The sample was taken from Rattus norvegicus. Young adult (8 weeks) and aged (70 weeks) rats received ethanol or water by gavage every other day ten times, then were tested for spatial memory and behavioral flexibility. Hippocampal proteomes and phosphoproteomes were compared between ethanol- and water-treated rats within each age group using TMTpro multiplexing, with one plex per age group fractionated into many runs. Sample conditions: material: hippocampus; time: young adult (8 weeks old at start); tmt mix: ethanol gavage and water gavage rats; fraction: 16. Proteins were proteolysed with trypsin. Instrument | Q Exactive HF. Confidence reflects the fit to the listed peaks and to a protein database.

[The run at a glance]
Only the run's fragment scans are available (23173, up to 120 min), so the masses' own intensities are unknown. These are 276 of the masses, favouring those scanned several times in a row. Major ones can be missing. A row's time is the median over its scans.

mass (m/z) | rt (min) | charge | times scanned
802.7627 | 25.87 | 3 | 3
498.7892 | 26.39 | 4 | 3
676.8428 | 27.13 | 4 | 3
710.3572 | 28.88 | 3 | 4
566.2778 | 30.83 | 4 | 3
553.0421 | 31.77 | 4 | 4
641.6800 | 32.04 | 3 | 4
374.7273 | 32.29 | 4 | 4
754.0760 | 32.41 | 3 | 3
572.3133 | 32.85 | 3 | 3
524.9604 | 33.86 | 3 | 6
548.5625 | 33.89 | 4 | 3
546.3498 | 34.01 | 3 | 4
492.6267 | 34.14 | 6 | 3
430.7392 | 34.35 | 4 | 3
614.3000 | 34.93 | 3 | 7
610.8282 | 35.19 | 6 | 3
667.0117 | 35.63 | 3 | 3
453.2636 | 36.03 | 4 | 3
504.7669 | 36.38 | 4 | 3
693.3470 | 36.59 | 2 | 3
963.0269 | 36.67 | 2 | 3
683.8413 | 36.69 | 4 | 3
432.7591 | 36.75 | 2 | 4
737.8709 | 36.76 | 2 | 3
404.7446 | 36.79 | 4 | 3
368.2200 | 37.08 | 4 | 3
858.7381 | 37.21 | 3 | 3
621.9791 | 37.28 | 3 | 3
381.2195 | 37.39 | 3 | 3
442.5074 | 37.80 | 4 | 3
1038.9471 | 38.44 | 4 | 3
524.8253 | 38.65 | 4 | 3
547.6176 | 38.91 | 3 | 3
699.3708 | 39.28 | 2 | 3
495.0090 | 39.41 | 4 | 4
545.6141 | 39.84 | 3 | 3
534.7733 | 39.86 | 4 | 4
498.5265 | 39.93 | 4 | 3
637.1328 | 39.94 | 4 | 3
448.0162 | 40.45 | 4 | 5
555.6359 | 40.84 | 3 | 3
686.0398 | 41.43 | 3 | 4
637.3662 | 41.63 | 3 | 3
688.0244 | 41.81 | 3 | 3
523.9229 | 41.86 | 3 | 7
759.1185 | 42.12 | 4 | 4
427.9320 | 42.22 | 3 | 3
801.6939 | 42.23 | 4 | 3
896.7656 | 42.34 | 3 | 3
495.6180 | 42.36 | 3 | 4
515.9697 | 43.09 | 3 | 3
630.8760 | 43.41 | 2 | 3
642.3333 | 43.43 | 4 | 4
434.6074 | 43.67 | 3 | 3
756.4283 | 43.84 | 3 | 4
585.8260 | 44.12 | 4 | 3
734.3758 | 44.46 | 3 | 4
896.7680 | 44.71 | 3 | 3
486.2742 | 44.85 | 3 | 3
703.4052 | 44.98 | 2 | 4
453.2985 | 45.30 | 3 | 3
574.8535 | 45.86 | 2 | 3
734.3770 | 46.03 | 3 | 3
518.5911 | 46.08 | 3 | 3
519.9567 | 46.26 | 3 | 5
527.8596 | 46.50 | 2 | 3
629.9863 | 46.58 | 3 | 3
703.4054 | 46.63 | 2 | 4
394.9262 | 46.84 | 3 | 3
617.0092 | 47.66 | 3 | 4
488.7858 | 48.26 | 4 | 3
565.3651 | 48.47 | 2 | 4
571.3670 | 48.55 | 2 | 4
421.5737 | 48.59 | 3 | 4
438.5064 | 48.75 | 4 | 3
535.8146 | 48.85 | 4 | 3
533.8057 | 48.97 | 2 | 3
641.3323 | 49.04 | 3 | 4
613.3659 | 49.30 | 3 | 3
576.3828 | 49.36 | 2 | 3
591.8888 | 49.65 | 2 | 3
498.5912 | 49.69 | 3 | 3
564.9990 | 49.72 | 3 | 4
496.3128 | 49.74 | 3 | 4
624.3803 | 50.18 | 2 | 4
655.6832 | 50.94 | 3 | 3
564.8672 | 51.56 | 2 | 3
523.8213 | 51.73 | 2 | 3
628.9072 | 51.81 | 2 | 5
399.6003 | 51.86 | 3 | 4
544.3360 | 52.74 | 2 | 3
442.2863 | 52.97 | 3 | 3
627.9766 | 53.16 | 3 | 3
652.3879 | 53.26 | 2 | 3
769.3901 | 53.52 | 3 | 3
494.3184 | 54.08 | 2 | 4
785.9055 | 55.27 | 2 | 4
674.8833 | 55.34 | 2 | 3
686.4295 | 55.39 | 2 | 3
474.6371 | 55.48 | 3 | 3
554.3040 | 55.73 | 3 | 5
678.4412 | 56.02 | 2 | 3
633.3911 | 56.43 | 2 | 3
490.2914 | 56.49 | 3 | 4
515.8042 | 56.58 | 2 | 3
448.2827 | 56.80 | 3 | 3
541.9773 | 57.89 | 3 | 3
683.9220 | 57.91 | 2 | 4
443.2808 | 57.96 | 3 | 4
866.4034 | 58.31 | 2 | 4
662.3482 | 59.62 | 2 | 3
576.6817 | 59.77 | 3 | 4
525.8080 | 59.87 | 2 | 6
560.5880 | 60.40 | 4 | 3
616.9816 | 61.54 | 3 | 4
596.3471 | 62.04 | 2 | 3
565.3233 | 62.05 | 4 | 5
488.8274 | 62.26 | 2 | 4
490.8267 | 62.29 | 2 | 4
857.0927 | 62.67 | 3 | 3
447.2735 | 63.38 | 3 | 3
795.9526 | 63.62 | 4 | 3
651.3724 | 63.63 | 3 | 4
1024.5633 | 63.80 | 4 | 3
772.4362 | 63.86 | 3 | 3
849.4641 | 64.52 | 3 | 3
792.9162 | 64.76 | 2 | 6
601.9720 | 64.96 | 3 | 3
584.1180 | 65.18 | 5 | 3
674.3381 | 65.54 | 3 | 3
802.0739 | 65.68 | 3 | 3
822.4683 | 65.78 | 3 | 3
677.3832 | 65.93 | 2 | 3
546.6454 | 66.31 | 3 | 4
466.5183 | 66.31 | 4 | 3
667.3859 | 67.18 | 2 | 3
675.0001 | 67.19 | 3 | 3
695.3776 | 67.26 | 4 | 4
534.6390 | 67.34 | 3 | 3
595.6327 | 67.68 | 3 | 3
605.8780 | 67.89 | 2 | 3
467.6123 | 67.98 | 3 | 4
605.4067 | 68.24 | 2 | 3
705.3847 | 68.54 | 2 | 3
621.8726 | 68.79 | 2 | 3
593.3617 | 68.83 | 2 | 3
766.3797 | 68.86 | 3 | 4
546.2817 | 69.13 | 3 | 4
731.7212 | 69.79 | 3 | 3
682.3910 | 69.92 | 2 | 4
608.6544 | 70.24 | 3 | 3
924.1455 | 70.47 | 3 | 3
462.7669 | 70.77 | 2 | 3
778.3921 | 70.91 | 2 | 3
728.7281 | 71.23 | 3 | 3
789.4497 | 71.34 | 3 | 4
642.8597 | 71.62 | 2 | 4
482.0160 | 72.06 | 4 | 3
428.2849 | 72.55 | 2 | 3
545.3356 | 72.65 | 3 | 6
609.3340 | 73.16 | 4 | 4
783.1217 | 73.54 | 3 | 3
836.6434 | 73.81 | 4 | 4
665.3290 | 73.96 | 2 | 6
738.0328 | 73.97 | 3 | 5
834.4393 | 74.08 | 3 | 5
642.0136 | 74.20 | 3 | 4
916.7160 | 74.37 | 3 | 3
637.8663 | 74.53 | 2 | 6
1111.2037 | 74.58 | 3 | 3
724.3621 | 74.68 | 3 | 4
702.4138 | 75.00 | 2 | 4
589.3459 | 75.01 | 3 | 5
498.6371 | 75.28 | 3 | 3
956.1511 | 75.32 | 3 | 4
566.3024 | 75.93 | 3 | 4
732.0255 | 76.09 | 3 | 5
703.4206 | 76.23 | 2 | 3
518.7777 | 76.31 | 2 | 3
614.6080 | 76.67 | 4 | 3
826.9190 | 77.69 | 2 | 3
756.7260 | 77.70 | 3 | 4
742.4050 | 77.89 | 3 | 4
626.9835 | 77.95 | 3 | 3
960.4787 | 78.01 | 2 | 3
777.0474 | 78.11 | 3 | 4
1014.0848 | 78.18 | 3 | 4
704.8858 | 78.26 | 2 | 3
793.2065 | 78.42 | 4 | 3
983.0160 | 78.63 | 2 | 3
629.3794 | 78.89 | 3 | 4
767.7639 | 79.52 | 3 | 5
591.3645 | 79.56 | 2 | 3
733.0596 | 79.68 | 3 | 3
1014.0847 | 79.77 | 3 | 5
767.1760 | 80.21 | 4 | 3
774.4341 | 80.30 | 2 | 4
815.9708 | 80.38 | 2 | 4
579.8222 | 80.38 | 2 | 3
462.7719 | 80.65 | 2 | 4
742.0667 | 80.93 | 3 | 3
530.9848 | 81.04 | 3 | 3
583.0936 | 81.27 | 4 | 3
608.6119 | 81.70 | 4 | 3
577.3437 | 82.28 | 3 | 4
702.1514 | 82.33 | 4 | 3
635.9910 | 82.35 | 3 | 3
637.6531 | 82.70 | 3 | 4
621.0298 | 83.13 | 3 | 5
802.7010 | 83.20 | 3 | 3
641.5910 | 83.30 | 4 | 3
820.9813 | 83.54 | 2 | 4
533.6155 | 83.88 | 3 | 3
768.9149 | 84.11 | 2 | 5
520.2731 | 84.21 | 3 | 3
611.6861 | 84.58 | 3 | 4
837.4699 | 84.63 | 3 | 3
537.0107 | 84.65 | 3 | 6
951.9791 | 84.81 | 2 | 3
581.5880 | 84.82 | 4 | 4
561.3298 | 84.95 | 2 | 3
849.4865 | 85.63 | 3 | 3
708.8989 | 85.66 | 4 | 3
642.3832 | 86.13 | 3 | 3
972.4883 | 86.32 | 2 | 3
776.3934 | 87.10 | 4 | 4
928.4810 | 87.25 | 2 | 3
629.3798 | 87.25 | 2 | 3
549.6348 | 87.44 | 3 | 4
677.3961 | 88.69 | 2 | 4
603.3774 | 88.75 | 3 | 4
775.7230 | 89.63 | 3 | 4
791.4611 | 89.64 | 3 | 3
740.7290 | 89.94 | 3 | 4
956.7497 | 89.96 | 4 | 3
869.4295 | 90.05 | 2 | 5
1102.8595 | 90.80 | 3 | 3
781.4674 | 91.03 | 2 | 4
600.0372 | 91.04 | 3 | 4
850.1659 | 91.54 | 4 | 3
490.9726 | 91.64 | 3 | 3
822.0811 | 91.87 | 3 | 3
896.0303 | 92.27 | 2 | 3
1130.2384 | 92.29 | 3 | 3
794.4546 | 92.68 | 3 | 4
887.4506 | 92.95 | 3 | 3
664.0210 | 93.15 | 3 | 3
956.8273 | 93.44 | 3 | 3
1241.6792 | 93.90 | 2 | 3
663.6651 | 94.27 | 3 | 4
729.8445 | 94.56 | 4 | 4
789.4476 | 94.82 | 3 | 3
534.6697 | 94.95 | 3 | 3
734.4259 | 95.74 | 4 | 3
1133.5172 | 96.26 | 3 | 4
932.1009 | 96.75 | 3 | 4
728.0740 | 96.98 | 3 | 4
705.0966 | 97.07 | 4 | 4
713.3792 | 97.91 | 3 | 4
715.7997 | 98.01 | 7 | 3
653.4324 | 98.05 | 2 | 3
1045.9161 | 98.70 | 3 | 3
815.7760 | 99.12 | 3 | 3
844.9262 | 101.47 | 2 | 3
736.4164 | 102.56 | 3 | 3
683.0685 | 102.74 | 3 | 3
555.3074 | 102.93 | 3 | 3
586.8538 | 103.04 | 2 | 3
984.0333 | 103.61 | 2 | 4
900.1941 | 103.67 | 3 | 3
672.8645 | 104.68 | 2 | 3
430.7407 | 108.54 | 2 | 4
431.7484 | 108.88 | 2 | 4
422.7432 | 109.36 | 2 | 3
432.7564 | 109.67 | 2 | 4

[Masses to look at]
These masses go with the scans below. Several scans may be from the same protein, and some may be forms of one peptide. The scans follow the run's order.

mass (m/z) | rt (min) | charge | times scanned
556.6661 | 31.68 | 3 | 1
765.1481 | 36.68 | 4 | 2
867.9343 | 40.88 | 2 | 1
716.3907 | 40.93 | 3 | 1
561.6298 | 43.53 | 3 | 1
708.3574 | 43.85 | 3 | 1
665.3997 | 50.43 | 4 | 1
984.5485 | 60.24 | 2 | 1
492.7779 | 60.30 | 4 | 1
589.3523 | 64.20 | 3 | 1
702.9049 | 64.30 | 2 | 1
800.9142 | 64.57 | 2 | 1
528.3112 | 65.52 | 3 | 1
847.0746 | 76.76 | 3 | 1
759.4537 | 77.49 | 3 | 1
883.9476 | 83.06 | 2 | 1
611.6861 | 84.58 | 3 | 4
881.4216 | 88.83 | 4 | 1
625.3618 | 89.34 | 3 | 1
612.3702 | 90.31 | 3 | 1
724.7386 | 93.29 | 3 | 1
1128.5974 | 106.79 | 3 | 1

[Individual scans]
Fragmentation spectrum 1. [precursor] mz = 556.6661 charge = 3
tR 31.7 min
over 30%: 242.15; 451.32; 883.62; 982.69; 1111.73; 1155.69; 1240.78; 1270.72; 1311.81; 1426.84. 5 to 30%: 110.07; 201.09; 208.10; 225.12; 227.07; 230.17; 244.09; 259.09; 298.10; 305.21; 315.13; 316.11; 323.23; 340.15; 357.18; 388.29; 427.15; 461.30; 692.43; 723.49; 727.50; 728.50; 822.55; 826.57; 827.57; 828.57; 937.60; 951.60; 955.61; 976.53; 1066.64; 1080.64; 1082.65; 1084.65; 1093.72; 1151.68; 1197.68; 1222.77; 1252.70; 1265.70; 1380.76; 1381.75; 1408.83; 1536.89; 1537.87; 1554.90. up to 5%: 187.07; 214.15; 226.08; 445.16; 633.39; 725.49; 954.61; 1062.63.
Annotation: 187.07 int DA, 201.09 int AE, 214.15 a2, 225.12 b2-NH3, 242.15 b2, 244.09 int QD, 259.09 int EE, 298.10 int DAE-H2O, 305.21 tag ion, 315.13 int QDA, 316.11 int DAE, 340.15 b3-NH3, 357.18 b3, 445.16 int DAEE, 451.32 y1, 883.62 y2, 982.69 y3, 1093.72 y4-H2O, 1111.73 y4, 1222.77 y5-H2O, 1240.78 y5, 1311.81 y6, 1408.83 y7-H2O, 1426.84 y7, 1536.89 y8-H2O, 1537.87 y8-NH3, 1554.90 y8
Top candidate: LQDAEEVK(+304.21)K(+304.21)
Probability: 0.99
Lower-ranked matches: none found
From: Kinesin heavy chain isoform 5C (Kif5c, P56536)

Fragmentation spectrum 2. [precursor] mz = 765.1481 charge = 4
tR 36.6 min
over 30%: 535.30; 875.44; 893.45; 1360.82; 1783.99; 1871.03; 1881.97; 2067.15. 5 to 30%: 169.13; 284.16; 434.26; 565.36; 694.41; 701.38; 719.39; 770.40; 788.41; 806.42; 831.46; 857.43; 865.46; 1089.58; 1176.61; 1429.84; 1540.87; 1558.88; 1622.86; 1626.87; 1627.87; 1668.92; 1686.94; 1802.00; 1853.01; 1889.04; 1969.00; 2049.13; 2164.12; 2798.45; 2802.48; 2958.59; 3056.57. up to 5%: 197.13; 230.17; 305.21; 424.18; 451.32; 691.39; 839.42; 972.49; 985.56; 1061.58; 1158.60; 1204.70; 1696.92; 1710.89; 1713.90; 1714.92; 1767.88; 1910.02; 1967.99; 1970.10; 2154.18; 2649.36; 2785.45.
Annotation: 169.13 int PV-CO, 197.13 int PV, 284.16 int SPV, 305.21 tag ion, 434.26 b1, 451.32 y1, 535.30 b2, 565.36 y2, 691.39 a4, 694.41 y3, 701.38 b4-H2O, 719.39 b4, 788.41 b5-H2O, 806.42 b5, 831.46 y4, 865.46 a6, 875.44 y18+++, 893.45 b6, 972.49 b7-H2O, 1061.58 a8, 1089.58 b8, 1158.60 b9-H2O, 1176.61 b9, 1360.82 y6, 1429.84 y7-H3PO4, 1558.88 y8-H3PO4, 1686.94 y9-H3PO4, 1767.88 y9-NH3, 1783.99 y10-H3PO4, 1871.03 y11-H3PO4, 1881.97 y10, 1969.00 y11, 1970.10 y12-H3PO4, 2067.15 y13-H3PO4, 2154.18 y14-H3PO4
Top candidate: (+304.21)-ETPSSSPVSPQES(+79.97)PK(+304.21)HENK(+304.21)
Probability: 0.98
Lower-ranked matches: none found
From: Sorbin and SH3 domain containing 1 (Sorbs1, A0ABK0LDC1)

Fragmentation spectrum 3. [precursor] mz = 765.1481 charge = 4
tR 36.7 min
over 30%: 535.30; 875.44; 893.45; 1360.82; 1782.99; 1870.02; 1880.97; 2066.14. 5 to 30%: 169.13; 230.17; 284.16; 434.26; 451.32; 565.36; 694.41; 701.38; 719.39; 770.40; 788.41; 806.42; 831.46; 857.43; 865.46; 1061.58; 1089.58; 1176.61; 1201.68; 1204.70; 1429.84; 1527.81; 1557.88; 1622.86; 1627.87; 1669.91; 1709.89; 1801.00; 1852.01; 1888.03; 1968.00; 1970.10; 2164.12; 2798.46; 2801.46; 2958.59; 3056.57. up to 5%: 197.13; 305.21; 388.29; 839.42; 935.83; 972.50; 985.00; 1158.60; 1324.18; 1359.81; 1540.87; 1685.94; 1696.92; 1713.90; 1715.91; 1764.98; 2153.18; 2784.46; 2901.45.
The same precursor as scan 2 and at about the same time. Recurring here: scan 2's b8, b9, y1, y2, y3, y4, y6 and y18+++.
Annotation: 284.16 int SPV, 305.21 tag ion, 434.26 b1, 451.32 y1, 535.30 b2, 565.36 y2, 694.41 y3, 701.38 b4-H2O, 719.39 b4, 788.41 b5-H2O, 806.42 b5, 831.46 y4, 865.46 a6, 875.44 y18+++, 893.45 b6, 972.50 b7-H2O, 985.00 y11++, 1061.58 a8, 1089.58 b8, 1158.60 b9-H2O, 1176.61 b9, 1360.82 y6, 1429.84 y7-H3PO4, 1527.81 y7, 1970.10 y12-H3PO4
Top candidate: (+304.21)-ETPSSSPVSPQES(+79.97)PK(+304.21)HENK(+304.21)
Probability: 0.98
Lower-ranked matches: none found
From: Sorbin and SH3 domain containing 1 (Sorbs1, A0ABK0LDC1)

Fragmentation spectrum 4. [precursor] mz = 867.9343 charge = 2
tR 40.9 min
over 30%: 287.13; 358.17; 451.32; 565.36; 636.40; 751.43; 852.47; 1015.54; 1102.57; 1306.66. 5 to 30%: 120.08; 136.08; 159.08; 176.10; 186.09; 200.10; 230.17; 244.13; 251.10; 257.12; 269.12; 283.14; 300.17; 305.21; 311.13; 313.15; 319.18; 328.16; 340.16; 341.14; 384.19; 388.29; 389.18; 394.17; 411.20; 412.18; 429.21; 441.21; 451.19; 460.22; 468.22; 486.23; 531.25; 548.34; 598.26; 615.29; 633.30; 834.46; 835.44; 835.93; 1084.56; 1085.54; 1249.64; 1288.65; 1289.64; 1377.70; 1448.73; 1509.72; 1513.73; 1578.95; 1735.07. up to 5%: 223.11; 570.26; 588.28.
Annotation: none made
Top candidate: no peptide assigned

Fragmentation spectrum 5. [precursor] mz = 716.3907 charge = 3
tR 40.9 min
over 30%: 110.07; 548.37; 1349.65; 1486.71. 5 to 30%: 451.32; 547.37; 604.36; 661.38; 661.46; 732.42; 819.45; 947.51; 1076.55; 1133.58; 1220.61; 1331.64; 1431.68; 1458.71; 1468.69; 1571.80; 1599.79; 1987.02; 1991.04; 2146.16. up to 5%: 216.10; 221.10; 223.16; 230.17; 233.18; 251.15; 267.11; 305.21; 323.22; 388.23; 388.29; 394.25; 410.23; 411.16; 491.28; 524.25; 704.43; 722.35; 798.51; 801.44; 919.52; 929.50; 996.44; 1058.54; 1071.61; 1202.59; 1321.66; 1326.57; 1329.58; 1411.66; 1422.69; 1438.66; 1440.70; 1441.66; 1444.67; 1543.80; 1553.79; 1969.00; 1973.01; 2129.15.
Annotation: 110.07 immonium H, 216.10 int SQ, 223.16 int HI-CO, 251.15 int HI, 267.11 int EH, 305.21 tag ion, 411.16 int GSEH, 451.32 y1, 491.28 b2, 548.37 y2, 604.36 b3, 661.38 b4, 661.46 y3, 704.43 a5, 732.42 b5, 798.51 y4, 801.44 b6-H2O, 819.45 b6, 919.52 a7, 929.50 b7-H2O, 947.51 b7, 1058.54 b8-H2O, 1071.61 y7, 1076.55 b8, 1133.58 b9, 1202.59 b10-H2O, 1220.61 b10, 1321.66 a11, 1331.64 b11-H2O, 1349.65 b11, 1458.71 a12, 1468.69 b12-H2O, 1486.71 b12, 1543.80 y12, 1571.80 a13, 1599.79 b13
Top candidate: (+304.21)-GELGASQEGSEHIPK(+304.21)
Probability: 0.99
Lower-ranked matches: none found
From: Sorbin and SH3 domain containing 1 (Sorbs1, A0ABK0LDC1)

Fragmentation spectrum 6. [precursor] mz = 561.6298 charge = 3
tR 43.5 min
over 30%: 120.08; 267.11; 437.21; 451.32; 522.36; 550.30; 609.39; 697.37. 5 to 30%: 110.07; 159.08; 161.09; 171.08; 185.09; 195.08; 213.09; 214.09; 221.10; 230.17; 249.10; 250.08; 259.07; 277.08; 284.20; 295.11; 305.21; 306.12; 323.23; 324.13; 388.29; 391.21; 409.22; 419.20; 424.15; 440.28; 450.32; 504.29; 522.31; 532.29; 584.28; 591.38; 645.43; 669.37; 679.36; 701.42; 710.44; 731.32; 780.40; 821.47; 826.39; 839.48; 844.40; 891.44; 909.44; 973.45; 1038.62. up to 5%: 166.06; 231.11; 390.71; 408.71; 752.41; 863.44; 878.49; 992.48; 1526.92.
Annotation: 110.07 immonium H, 120.08 immonium F, 159.08 int SA, 249.10 b2-H2O, 259.07 int M(+15.99)E-H2O, 267.11 b2, 277.08 int M(+15.99)E, 284.20 int GLI, 295.11 int FM(+15.99), 305.21 tag ion, 306.12 b3-H2O, 324.13 b3, 409.22 a4, 419.20 b4-H2O, 424.15 int FM(+15.99)E, 437.21 b4, 451.32 y1, 522.31 a5, 522.36 y2, 532.29 b5-H2O, 550.30 b5, 591.38 y3-H2O, 609.39 y3, 669.37 a6, 679.36 b6-H2O, 697.37 b6, 710.44 y4, 780.40 b7-CH4SO, 821.47 y5-H2O, 826.39 b7-H2O, 839.48 y5, 844.40 b7, 909.44 b8-CH4SO, 973.45 b8
Top candidate: EHGLIFM(+15.99)ETSAK(+304.21)
Probability: 0.99
Lower-ranked matches: none found
From: Ras-related protein Rab-2A (Rab2a, P05712)

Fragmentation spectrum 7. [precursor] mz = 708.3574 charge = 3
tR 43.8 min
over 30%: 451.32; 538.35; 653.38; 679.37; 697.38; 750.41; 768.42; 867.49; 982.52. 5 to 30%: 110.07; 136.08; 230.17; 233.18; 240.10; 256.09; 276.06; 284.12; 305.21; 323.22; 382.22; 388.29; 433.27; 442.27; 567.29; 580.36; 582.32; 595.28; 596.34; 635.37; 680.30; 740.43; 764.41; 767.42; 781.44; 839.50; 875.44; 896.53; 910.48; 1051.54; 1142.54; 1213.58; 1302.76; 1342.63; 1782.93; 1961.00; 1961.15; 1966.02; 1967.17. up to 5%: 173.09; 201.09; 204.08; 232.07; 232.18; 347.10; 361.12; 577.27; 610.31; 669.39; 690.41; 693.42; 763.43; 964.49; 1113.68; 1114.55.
Annotation: 136.08 immonium Y, 173.09 int TA, 201.09 int AE, 204.08 int C(+57.02)A-CO, 232.07 int C(+57.02)A, 276.06 int DC(+57.02), 305.21 tag ion, 347.10 int DC(+57.02)A, 361.12 int C(+57.02)AE, 382.22 y4-H2O++, 433.27 b1, 451.32 y1, 538.35 y2, 596.34 b2, 635.37 y3-H2O, 653.38 y3, 669.39 a3, 679.37 b3-H2O, 697.38 b3, 740.43 a4, 750.41 b4-H2O, 763.43 y4-H2O, 764.41 y4-NH3, 768.42 b4, 781.44 y4, 839.50 a5, 867.49 b5, 910.48 y5, 982.52 b6, 1114.55 a7, 1142.54 b7, 1213.58 b8, 1342.63 b9
Top candidate: (+304.21)-QYTAVDC(+57.02)AEQDSK(+304.21)
Probability: 0.99
Lower-ranked matches: none found
From: Ankyrin repeat domain 27 (Ankrd27, A0A8I5ZNY3)

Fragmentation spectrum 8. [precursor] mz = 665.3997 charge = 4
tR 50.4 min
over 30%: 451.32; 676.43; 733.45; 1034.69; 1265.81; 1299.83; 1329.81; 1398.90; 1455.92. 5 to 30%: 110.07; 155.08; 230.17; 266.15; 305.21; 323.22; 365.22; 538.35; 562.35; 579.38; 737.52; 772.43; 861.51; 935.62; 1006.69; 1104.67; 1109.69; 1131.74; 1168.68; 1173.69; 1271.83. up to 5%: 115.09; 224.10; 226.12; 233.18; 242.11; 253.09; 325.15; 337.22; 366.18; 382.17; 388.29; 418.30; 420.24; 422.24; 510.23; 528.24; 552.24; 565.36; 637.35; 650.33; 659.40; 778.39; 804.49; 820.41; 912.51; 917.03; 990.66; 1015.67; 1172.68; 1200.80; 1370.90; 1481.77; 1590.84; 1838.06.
Annotation: 155.08 int GP, 224.10 int GPS-H2O, 226.12 int PQ, 242.11 int GPS, 266.15 int PPA, 305.21 tag ion, 365.22 int VPPA, 422.24 int PPAVG, 451.32 y1, 562.35 y2-NH3, 579.38 y2, 659.40 y3-NH3, 676.43 y3, 733.45 y4, 737.52 b1, 804.49 y5, 861.51 y6, 935.62 b3, 1006.69 a4, 1034.69 b4, 1131.74 b5, 1271.83 a7, 1299.83 b7, 1370.90 a8, 1398.90 b8, 1455.92 b9, 1838.06 b14-NH3
Top candidate: (+304.21)-K(+304.21)PTVPPAVGPSGTGAGPQK(+304.21)
Probability: 0.99
Lower-ranked matches: none found
From: HCLS1-binding protein 3 (RGD1311331_predicted, A6HAL7)

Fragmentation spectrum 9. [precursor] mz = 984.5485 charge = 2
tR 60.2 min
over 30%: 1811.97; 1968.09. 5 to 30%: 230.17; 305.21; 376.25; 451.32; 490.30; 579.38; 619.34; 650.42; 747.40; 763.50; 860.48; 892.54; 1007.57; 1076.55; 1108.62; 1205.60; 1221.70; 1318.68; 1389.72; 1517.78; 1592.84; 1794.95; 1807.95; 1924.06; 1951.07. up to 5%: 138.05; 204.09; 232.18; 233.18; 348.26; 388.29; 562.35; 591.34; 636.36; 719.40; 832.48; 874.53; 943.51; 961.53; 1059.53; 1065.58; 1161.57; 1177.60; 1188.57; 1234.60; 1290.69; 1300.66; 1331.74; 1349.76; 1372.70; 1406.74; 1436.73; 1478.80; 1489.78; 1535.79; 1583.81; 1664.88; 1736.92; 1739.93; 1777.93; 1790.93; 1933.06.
Annotation: 305.21 tag ion, 348.26 a1, 376.25 b1, 451.32 y1, 490.30 b2, 562.35 y2-NH3, 579.38 y2, 591.34 a3, 619.34 b3, 650.42 y3, 719.40 a4, 747.40 b4, 763.50 y4, 832.48 a5, 860.48 b5, 874.53 y5-H2O, 892.54 y5, 943.51 b6-H2O, 961.53 b6, 1007.57 y6, 1059.53 b7-NH3, 1076.55 b7, 1108.62 y7, 1177.60 a8, 1188.57 b8-NH3, 1205.60 b8, 1221.70 y8, 1290.69 a9, 1300.66 b9-H2O, 1318.68 b9, 1331.74 y9-H2O, 1349.76 y9, 1372.70 b10-NH3, 1389.72 b10, 1478.80 y10, 1489.78 a11, 1517.78 b11, 1592.84 y11, 1968.09 prec
Top candidate: (+304.21)-ANEQLTDELAQK(+304.21)
Probability: 0.99
Lower-ranked matches: none found
From: Kinesin heavy chain isoform 5C (Kif5c, P56536)

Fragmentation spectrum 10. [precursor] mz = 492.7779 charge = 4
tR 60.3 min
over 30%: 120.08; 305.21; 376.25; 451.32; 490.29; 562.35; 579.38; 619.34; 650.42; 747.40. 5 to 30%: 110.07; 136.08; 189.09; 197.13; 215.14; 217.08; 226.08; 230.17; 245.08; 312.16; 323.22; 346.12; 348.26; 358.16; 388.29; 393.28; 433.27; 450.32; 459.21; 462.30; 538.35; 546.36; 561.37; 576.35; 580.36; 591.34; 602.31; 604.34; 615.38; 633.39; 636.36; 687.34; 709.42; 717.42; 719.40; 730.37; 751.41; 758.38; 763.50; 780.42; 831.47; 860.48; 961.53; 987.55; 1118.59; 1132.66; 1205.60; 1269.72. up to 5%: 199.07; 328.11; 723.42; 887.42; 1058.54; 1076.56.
Same neutral mass as scan 9, in a different charge state and at about the same time. Recurring here: scan 9's b5, b6, b7, b8, y1, y2, y3 and y4.
Annotation: 189.09 int TD-CO, 197.13 int LT-H2O, 199.07 int TD-H2O, 215.14 int LT, 217.08 int TD, 245.08 int DE, 305.21 tag ion, 328.11 int TDE-H2O, 346.12 int TDE, 348.26 a1, 358.16 int DEL, 376.25 b1, 451.32 y1, 459.21 int LTDE, 462.30 a2, 490.29 b2, 561.37 y2-H2O, 562.35 y2-NH3, 579.38 y2, 591.34 a3, 602.31 b3-NH3, 619.34 b3, 633.39 y3-NH3, 650.42 y3, 719.40 a4, 730.37 b4-NH3, 747.40 b4, 763.50 y4, 860.48 b5, 961.53 b6, 1058.54 b7-H2O, 1076.56 b7, 1205.60 b8
Top candidate: (+304.21)-ANEQLTDELAQK(+304.21)
Probability: 0.99
Lower-ranked matches: none found
From: Kinesin heavy chain isoform 5C (Kif5c, P56536)

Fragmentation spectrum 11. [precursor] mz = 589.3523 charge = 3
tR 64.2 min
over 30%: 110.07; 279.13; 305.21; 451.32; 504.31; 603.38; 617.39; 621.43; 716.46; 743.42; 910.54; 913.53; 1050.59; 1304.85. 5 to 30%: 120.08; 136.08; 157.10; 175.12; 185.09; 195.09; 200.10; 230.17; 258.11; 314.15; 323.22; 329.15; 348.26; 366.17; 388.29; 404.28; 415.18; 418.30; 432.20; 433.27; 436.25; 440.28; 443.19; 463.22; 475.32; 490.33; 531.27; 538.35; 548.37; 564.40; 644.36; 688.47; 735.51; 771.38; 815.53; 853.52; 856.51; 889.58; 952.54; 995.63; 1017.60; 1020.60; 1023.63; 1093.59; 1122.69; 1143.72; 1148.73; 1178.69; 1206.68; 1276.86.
Annotation: 110.07 immonium H, 175.12 y1, 195.09 int HG, 200.10 int AQ, 305.21 tag ion, 404.28 b1, 415.18 y3-NH3, 432.20 y3, 475.32 b2, 531.27 y4, 603.38 b3, 644.36 y5, 688.47 a4, 716.46 b4, 743.42 y6, 853.52 b5, 856.51 y7, 910.54 b6, 913.53 y8, 995.63 a7, 1023.63 b7, 1050.59 y9, 1122.69 b8
Top candidate: (+304.21)-VAQIHGIVLVPC(+57.02)R
Probability: 0.99
Lower-ranked matches: none found
From: Ankyrin repeat domain 27 (Ankrd27, A0A8I5ZNY3)

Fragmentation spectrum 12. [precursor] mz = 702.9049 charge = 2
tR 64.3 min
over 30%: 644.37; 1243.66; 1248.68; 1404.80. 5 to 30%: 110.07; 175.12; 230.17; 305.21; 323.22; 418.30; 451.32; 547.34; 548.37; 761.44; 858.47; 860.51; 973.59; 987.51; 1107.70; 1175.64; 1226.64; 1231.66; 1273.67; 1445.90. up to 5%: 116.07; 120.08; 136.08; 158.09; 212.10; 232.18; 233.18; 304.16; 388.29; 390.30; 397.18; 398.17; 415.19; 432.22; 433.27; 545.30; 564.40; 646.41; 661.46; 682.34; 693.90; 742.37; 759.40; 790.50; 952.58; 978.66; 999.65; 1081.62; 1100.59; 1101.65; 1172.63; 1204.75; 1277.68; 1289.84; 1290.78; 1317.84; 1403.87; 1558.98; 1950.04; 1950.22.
Annotation: 158.09 y1-NH3, 175.12 y1, 304.16 y2, 305.21 tag ion, 390.30 a1, 415.19 y3-NH3, 418.30 b1, 432.22 y3, 545.30 y4, 547.34 b2, 644.37 y5, 646.41 b3, 693.90 prec-H2O++, 742.37 y6-NH3, 759.40 y6, 761.44 b4, 858.47 y7, 860.51 b5, 973.59 b6, 987.51 y8, 1101.65 b7, 1404.80 prec
Top candidate: (+304.21)-LEVDVIQER
Probability: 0.99
Lower-ranked matches: none found
From: High mobility group protein 20A (Hmg20a, A0A8I6ATE6)

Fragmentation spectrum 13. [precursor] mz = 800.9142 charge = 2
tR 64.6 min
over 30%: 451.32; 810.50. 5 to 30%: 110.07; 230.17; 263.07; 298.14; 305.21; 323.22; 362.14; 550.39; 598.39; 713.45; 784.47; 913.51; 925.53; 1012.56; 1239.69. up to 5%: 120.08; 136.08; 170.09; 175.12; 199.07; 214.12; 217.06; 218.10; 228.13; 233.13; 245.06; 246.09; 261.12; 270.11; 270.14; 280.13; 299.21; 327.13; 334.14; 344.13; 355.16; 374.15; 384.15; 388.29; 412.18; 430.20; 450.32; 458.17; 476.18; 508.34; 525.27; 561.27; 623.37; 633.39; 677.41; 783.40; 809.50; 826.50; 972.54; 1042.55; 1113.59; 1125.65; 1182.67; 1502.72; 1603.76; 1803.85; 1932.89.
Annotation: none made
Top candidate: unassigned
A peptide near this m/z would explain some peaks: (+304.21)-NASNPLAHYDDTAEEILQQC(+57.02)DGK(+304.21)/4 at m/z 800.15, with 451.32 y1, 508.34 y2, 623.37 y3, 783.40 y4, 972.54 b7, 1502.72 b11, 1603.76 b12, 1803.85 b14, 1932.89 b15

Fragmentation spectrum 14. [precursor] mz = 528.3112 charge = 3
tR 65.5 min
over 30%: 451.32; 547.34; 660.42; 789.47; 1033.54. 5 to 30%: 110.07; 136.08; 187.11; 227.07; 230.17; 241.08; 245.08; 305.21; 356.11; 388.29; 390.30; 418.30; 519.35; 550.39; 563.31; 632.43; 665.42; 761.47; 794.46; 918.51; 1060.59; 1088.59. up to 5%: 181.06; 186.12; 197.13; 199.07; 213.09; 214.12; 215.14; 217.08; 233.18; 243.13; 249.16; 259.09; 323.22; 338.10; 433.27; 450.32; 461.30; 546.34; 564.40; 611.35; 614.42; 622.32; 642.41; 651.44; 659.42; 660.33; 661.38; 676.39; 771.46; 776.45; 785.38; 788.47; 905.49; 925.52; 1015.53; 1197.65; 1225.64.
Annotation: 215.14 int EL-CO, 217.08 int ED-CO, 227.07 int ED-H2O, 241.08 int EE-H2O, 243.13 int EL, 245.08 int ED, 259.09 int EE, 305.21 tag ion, 390.30 a1, 418.30 b1, 451.32 y1, 519.35 a2, 547.34 b2, 550.39 y2, 632.43 a3, 642.41 b3-H2O, 660.42 b3, 665.42 y3, 761.47 a4, 771.46 b4-H2O, 776.45 y4-H2O, 789.47 b4, 794.46 y4, 905.49 y5-H2O, 918.51 b5, 1015.53 b6-H2O, 1033.54 b6
Top candidate: (+304.21)-LELEEDVK(+304.21)
Probability: 0.99
Lower-ranked matches: none found
From: Integral membrane protein 2C (Itm2c, Q5PQL7)

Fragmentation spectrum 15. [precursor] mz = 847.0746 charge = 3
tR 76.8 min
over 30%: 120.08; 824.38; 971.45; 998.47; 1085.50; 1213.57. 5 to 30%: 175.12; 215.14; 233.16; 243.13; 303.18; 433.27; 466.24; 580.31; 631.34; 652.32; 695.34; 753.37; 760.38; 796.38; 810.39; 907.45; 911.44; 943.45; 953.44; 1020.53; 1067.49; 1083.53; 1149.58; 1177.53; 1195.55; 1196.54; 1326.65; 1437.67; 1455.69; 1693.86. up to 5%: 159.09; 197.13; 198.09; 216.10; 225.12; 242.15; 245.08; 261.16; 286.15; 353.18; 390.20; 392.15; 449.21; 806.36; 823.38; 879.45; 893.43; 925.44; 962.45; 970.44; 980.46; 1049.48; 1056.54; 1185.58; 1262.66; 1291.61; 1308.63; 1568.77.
Annotation: 120.08 immonium F, 159.09 immonium W, 175.12 y1, 198.09 int QS-H2O, 215.14 int IE-CO, 216.10 int QS, 225.12 int IE-H2O, 233.16 int FI-CO, 242.15 int IQ, 243.13 int IE, 245.08 int DE, 261.16 int FI, 286.15 y2-NH3, 303.18 y2, 390.20 int EFI, 392.15 int DEF, 433.27 b1, 449.21 y3-NH3, 466.24 y3, 580.31 b2, 631.34 b3-CH4SO, 652.32 y4, 695.34 b3, 753.37 y5, 760.38 b4-CH4SO, 796.38 a4, 806.36 b4-H2O, 810.39 y6, 824.38 b4, 893.43 y7-H2O, 907.45 b5-CH4SO, 911.44 y7, 943.45 a5, 953.44 b5-H2O, 971.45 b5, 980.46 y16++, 998.47 y8, 1020.53 b6-CH4SO, 1085.50 y9, 1149.58 b7-CH4SO, 1185.58 a7, 1196.54 b7-NH3, 1213.57 b7, 1262.66 b8-CH4SO, 1326.65 b8, 1455.69 y12, 1568.77 y13
Top candidate: (+304.21)-QM(+15.99)DEFIEIQSSTGTWYQR
Probability: 0.99
Lower-ranked matches: none found
From: Synaptic vesicle glycoprotein 2B (Sv2b, Q63564)

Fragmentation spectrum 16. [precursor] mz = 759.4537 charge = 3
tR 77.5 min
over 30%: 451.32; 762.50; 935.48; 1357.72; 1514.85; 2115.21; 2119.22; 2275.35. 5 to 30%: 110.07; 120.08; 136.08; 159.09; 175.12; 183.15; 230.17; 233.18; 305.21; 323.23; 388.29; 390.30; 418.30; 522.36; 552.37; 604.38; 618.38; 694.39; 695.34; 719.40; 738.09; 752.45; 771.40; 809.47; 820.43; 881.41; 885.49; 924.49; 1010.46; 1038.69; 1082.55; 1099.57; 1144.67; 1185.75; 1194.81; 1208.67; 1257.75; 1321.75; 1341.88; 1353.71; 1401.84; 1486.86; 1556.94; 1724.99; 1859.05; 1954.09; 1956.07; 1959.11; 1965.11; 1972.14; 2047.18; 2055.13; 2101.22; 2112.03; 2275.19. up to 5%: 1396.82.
Annotation: 120.08 immonium F, 159.09 immonium W, 305.21 tag ion, 390.30 a1, 418.30 b1, 451.32 y1, 552.37 y2, 604.38 b2, 719.40 b3, 762.50 y4, 935.48 b5, 1082.55 b6, 1194.81 y5, 1341.88 y6, 1486.86 a7, 1514.85 b7, 1724.99 b9, 1859.05 y10
Top candidate: (+304.21)-LWDTDFK(+304.21)PITK(+304.21)
Probability: 0.99
Lower-ranked matches: none found
From: EMAP like 6 (Eml6, A0ABK0LRF1)

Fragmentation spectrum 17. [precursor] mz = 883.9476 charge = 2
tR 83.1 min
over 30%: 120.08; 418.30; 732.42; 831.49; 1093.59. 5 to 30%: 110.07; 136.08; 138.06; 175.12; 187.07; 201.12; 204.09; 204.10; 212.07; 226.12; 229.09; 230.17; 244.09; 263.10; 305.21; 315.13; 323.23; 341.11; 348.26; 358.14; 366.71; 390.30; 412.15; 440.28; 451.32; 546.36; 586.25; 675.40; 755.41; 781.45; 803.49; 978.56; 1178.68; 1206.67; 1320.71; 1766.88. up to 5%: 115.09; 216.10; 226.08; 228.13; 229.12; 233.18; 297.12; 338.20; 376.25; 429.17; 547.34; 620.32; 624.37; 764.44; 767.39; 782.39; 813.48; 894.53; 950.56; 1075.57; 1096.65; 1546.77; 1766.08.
Annotation: 120.08 immonium F, 187.07 y2-NH3, 201.12 int DI-CO, 204.10 y2, 216.10 int NE-CO, 226.08 int NE-H2O, 228.13 int IN, 229.09 int NN, 229.12 int DI, 244.09 int NE, 263.10 int FD, 305.21 tag ion, 315.13 y3-H2O, 358.14 int NNE, 390.30 a1, 418.30 b1, 429.17 y4-H2O, 546.36 b2, 675.40 b3, 732.42 b4, 803.49 a5, 813.48 b5-H2O, 831.49 b5, 950.56 a6, 978.56 b6, 1075.57 b7-H2O, 1093.59 b7, 1178.68 a8, 1206.67 b8, 1320.71 b9, 1546.77 b11-NH3, 1766.88 prec
Top candidate: (+304.21)-IQEGVFDINNEAN
Probability: 0.99
Lower-ranked matches: none found
From: Ras-related protein Rab-2A (Rab2a, P05712)

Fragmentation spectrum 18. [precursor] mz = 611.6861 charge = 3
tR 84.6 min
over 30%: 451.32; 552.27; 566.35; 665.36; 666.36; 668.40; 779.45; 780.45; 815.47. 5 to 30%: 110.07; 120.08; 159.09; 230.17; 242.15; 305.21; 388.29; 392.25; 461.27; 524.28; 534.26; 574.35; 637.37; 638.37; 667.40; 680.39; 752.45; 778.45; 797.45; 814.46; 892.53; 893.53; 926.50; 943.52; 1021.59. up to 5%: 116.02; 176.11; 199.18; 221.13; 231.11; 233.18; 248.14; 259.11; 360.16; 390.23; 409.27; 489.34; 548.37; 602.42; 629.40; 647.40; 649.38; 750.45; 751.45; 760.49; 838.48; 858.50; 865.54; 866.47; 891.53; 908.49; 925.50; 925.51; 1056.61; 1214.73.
Annotation: 120.08 immonium F, 305.21 tag ion, 392.25 b1, 451.32 y1, 524.28 a2, 534.26 b2-H2O, 552.27 b2, 566.35 y2, 637.37 a3, 649.38 y3-H2O, 665.36 b3, 667.40 y3, 750.45 a4, 778.45 b4, 814.46 y4, 891.53 b5, 925.50 y5-NH3
Top candidate: (+304.21)-SC(+57.02)LLLQFTDK(+304.21)
Probability: 0.99
Lower-ranked matches: none found
From: Ras-related protein Rab-2A (Rab2a, P05712)

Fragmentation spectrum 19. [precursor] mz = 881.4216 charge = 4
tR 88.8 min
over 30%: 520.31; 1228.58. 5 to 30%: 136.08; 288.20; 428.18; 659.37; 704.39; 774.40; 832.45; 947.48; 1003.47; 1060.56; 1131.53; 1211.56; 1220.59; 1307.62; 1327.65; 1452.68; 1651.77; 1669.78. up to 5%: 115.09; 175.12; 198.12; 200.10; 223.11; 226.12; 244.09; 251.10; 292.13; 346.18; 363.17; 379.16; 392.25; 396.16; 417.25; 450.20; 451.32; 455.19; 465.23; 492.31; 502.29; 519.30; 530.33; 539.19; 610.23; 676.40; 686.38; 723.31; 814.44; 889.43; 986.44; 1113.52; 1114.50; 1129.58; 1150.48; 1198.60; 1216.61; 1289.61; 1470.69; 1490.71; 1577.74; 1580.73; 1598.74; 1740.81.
Annotation: 136.08 immonium Y, 175.12 y1, 198.12 int QP-CO, 200.10 int QA, 223.11 int SY-CO, 226.12 int QP, 244.09 int QD, 251.10 int SY, 288.20 y2, 292.13 int YQ, 363.17 int YQA, 379.16 int SYQ, 392.25 b1, 417.25 y3, 428.18 int PSQD, 450.20 int SYQA, 455.19 int PQND, 492.31 a2, 502.29 b2-H2O, 520.31 b2, 530.33 y4, 539.19 int C(+57.02)SYQ, 659.37 y5, 676.40 a4, 686.38 b4-H2O, 704.39 b4, 774.40 y6, 814.44 b5-H2O, 832.45 b5, 889.43 y7, 947.48 b6, 986.44 y8-NH3, 1003.47 y8, 1060.56 b7, 1113.52 y9-H2O, 1114.50 y9-NH3, 1131.53 y9, 1211.56 y10-NH3, 1220.59 b8, 1228.58 y10, 1289.61 b9-H2O, 1307.62 b9, 1327.65 y11, 1452.68 b10-H2O, 1470.69 b10, 1490.71 y12, 1577.74 y13, 1580.73 b11-H2O, 1598.74 b11, 1651.77 b12-H2O, 1669.78 b12, 1740.81 y14
Top candidate: (+304.21)-SQPSQDLC(+57.02)SYQALYSYVPQNDDELELR
Probability: 0.99
Lower-ranked matches: none found
From: Sorbin and SH3 domain containing 1 (Sorbs1, A0ABK0LDC1)

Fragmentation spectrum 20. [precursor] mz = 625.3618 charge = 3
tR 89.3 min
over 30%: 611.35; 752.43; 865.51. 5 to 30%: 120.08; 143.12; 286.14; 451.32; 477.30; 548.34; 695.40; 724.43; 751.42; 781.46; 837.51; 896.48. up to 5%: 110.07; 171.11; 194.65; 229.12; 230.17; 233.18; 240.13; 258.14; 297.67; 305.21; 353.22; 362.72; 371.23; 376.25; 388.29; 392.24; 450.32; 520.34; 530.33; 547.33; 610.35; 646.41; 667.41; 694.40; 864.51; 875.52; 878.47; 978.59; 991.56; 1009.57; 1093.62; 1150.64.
Annotation: 120.08 immonium F, 143.12 int GI-CO, 171.11 int GI, 229.12 int LN(+0.98), 286.14 int LN(+0.98)G, 297.67 y2-NH3++, 305.21 tag ion, 362.72 y3++, 376.25 b1, 451.32 y1, 477.30 b2, 520.34 a3, 530.33 b3-H2O, 548.34 b3, 611.35 y2, 667.41 a4, 695.40 b4, 724.43 y3, 752.43 b5, 781.46 y4, 837.51 a6, 865.51 b6, 896.48 y5, 978.59 b7, 1009.57 y6, 1093.62 b8, 1150.64 b9
Top candidate: (+304.21)-ATAFGILN(+0.98)GLC(+57.02)K(+304.21)
Probability: 0.99
Lower-ranked matches: none found
From: Synaptic vesicle glycoprotein 2B (Sv2b, Q63564)

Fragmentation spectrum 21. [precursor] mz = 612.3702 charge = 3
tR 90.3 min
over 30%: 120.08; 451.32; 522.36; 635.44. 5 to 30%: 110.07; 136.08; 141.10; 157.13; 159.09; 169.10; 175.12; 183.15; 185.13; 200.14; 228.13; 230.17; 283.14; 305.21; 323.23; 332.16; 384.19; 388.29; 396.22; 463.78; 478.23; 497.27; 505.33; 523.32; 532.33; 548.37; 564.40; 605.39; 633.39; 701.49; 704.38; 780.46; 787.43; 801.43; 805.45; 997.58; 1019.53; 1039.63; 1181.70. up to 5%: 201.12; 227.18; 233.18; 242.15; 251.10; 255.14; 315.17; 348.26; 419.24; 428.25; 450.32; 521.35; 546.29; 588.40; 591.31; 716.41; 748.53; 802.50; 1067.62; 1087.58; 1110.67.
Annotation: 136.08 immonium Y, 141.10 int PA-CO, 157.13 int LA-CO, 169.10 int PA, 185.13 int LA, 200.14 int VQ-CO, 227.18 int LL, 228.13 int VQ, 242.15 int QL, 251.10 b2, 283.14 int PAN, 305.21 tag ion, 315.17 int SVQ, 332.16 b3-H2O, 384.19 int TPAN, 396.22 int PANL, 428.25 int SVQL, 451.32 y1, 478.23 b4, 505.33 y2-NH3, 522.36 y2, 591.31 b5, 635.44 y3, 748.53 y4, 787.43 b7-H2O, 805.45 b7, 1087.58 b10
Top candidate: YSVQLLTPANLLAK(+304.21)
Probability: 0.99
Lower-ranked matches: none found
From: RuvB-like 1 (Ruvbl1, P60123)

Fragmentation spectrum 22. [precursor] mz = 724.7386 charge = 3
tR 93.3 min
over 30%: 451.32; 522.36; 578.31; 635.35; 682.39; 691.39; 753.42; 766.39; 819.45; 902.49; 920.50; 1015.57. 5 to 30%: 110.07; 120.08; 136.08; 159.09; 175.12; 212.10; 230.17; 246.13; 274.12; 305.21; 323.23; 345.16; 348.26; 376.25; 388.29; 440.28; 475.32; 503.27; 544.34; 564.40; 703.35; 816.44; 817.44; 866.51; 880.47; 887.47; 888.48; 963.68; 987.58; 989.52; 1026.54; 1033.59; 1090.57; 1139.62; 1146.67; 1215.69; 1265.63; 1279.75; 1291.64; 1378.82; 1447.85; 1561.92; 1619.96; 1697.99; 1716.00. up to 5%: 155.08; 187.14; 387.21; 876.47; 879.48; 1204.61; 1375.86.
Annotation: 246.13 int LC(+57.02)-CO, 274.12 int LC(+57.02), 305.21 tag ion, 345.16 int C(+57.02)LA, 387.21 int ILC(+57.02), 451.32 y1, 522.36 y2, 578.31 b3, 682.39 y3, 691.39 b4, 753.42 y4, 819.45 b5, 866.51 y5, 902.49 b6-H2O, 920.50 b6, 1015.57 b7-H2O, 1026.54 y6, 1033.59 b7, 1139.62 y7, 1146.67 b8
Top candidate: (+304.21)-TGDLQTILC(+57.02)LAC(+57.02)AK(+304.21)
Probability: 0.99
Lower-ranked matches: none found
From: EMAP like 6 (Eml6, A0ABK0LRF1)
Likely also present: (+304.21)-AVC(+57.02)MLSNTTAIAEAWAR/3 at m/z 723.71, with 175.12 y1, 475.32 b2, 503.27 y4, 635.35 b3, 703.35 y6, 766.39 b4, 816.44 y7, 879.48 b5, 887.47 y8

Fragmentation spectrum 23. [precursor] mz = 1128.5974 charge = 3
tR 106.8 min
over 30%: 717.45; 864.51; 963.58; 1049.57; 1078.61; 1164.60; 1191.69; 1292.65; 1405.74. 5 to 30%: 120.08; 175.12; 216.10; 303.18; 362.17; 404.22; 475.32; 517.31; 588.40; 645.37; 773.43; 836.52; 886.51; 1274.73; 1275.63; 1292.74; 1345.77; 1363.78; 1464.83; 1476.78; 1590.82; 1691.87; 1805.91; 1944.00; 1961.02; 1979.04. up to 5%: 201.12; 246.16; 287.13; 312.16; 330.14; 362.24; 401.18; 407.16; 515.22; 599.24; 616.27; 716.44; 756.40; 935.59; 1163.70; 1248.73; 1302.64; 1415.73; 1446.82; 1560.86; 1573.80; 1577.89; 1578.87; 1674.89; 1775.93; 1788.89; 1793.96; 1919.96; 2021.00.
Annotation: 120.08 immonium F, 175.12 y1, 216.10 int TN, 246.16 y2, 287.13 int ATN, 303.18 y3, 330.14 int TNN, 362.17 int FVD, 362.24 b1, 401.18 int ATNN, 404.22 y4, 407.16 int QDY, 475.32 b2, 517.31 y5, 588.40 b3, 645.37 y6, 717.45 b4, 756.40 y7-NH3, 773.43 y7, 836.52 a5, 864.51 b5, 886.51 y8, 935.59 a6, 963.58 b6, 1049.57 y9, 1078.61 b7, 1163.70 a8, 1164.60 y10, 1191.69 b8, 1274.73 b9-H2O, 1275.63 y11-NH3, 1292.74 b9, 1345.77 b10-H2O, 1363.78 b10, 1405.74 y12, 1446.82 b11-H2O, 1464.83 b11, 1476.78 y13, 1560.86 b12-H2O, 1573.80 y14-NH3, 1578.87 b12, 1590.82 y14, 1674.89 b13-H2O, 1691.87 y15, 1788.89 y16-NH3, 1793.96 b14, 1805.91 y16, 1919.96 y17, 1961.02 b16-H2O, 1979.04 b16, 2021.00 y18
Top candidate: (+304.21)-GLLEFVDITATNNTNAIQDYLQQLTGAR
Probability: 0.99
Lower-ranked matches: none found
From: Glutaredoxin-1 (Glrx, Q9ESH6)

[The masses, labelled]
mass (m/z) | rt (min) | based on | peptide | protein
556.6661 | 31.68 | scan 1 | LQDAEEVK(+304.21)K(+304.21) | Kif5c
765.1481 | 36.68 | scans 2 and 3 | (+304.21)-ETPSSSPVSPQES(+79.97)PK(+304.21)HENK(+304.21) | Sorbs1
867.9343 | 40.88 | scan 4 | unknown | -
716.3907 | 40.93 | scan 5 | (+304.21)-GELGASQEGSEHIPK(+304.21) | Sorbs1
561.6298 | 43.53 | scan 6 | EHGLIFM(+15.99)ETSAK(+304.21) | Rab2a
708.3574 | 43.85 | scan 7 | (+304.21)-QYTAVDC(+57.02)AEQDSK(+304.21) | Ankrd27
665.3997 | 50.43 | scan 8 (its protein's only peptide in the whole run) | (+304.21)-K(+304.21)PTVPPAVGPSGTGAGPQK(+304.21) | HCLS1-binding protein 3 (A6HAL7) (rests on one peptide)
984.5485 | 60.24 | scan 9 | (+304.21)-ANEQLTDELAQK(+304.21) | Kif5c
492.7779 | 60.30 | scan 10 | (+304.21)-ANEQLTDELAQK(+304.21) | Kif5c
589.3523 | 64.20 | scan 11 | (+304.21)-VAQIHGIVLVPC(+57.02)R | Ankrd27
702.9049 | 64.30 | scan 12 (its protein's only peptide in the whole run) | (+304.21)-LEVDVIQER | Hmg20a (rests on one peptide)
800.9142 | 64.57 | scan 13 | unknown | -
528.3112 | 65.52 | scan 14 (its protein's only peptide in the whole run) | (+304.21)-LELEEDVK(+304.21) | Itm2c (rests on one peptide)
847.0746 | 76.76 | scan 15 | (+304.21)-QM(+15.99)DEFIEIQSSTGTWYQR | Sv2b
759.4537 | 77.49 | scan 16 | (+304.21)-LWDTDFK(+304.21)PITK(+304.21) | Eml6
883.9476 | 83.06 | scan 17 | (+304.21)-IQEGVFDINNEAN | Rab2a
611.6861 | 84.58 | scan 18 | (+304.21)-SC(+57.02)LLLQFTDK(+304.21) | Rab2a
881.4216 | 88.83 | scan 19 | (+304.21)-SQPSQDLC(+57.02)SYQALYSYVPQNDDELELR | Sorbs1
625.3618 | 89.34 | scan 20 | (+304.21)-ATAFGILN(+0.98)GLC(+57.02)K(+304.21) | Sv2b
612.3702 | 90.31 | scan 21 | YSVQLLTPANLLAK(+304.21) | Ruvbl1
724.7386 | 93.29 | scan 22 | (+304.21)-TGDLQTILC(+57.02)LAC(+57.02)AK(+304.21) | Eml6
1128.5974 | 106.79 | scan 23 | (+304.21)-GLLEFVDITATNNTNAIQDYLQQLTGAR | Glrx

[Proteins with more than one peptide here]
- Scans 1, 9 and 10: 2 peptides of Kinesin heavy chain isoform 5C (Kif5c, P56536). These scans cover residues 510-521 and 692-700 of its 955 residues.
- Scans 2, 3, 5 and 19: 3 peptides of Sorbin and SH3 domain containing 1 (Sorbs1, A0ABK0LDC1). These scans cover residues 80-98, 723-737 and 1558-1584 of its 1623 residues.
- Scans 6, 17 and 18: 3 peptides of Ras-related protein Rab-2A (Rab2a, P05712). These scans cover residues 20-29, 140-151 and 171-183 of its 212 residues.
- Scans 7 and 11: 2 peptides of Ankyrin repeat domain 27 (Ankrd27, A0A8I5ZNY3). These scans cover residues 182-194 and 1030-1042 of its 1207 residues.
- Scans 15 and 20: 2 peptides of Synaptic vesicle glycoprotein 2B (Sv2b, Q63564). These scans cover residues 345-362 and 624-635 of its 683 residues.
- Scans 16 and 22: 2 peptides of EMAP like 6 (Eml6, A0ABK0LRF1). These scans cover residues 194-207 and 261-271 of its 1966 residues.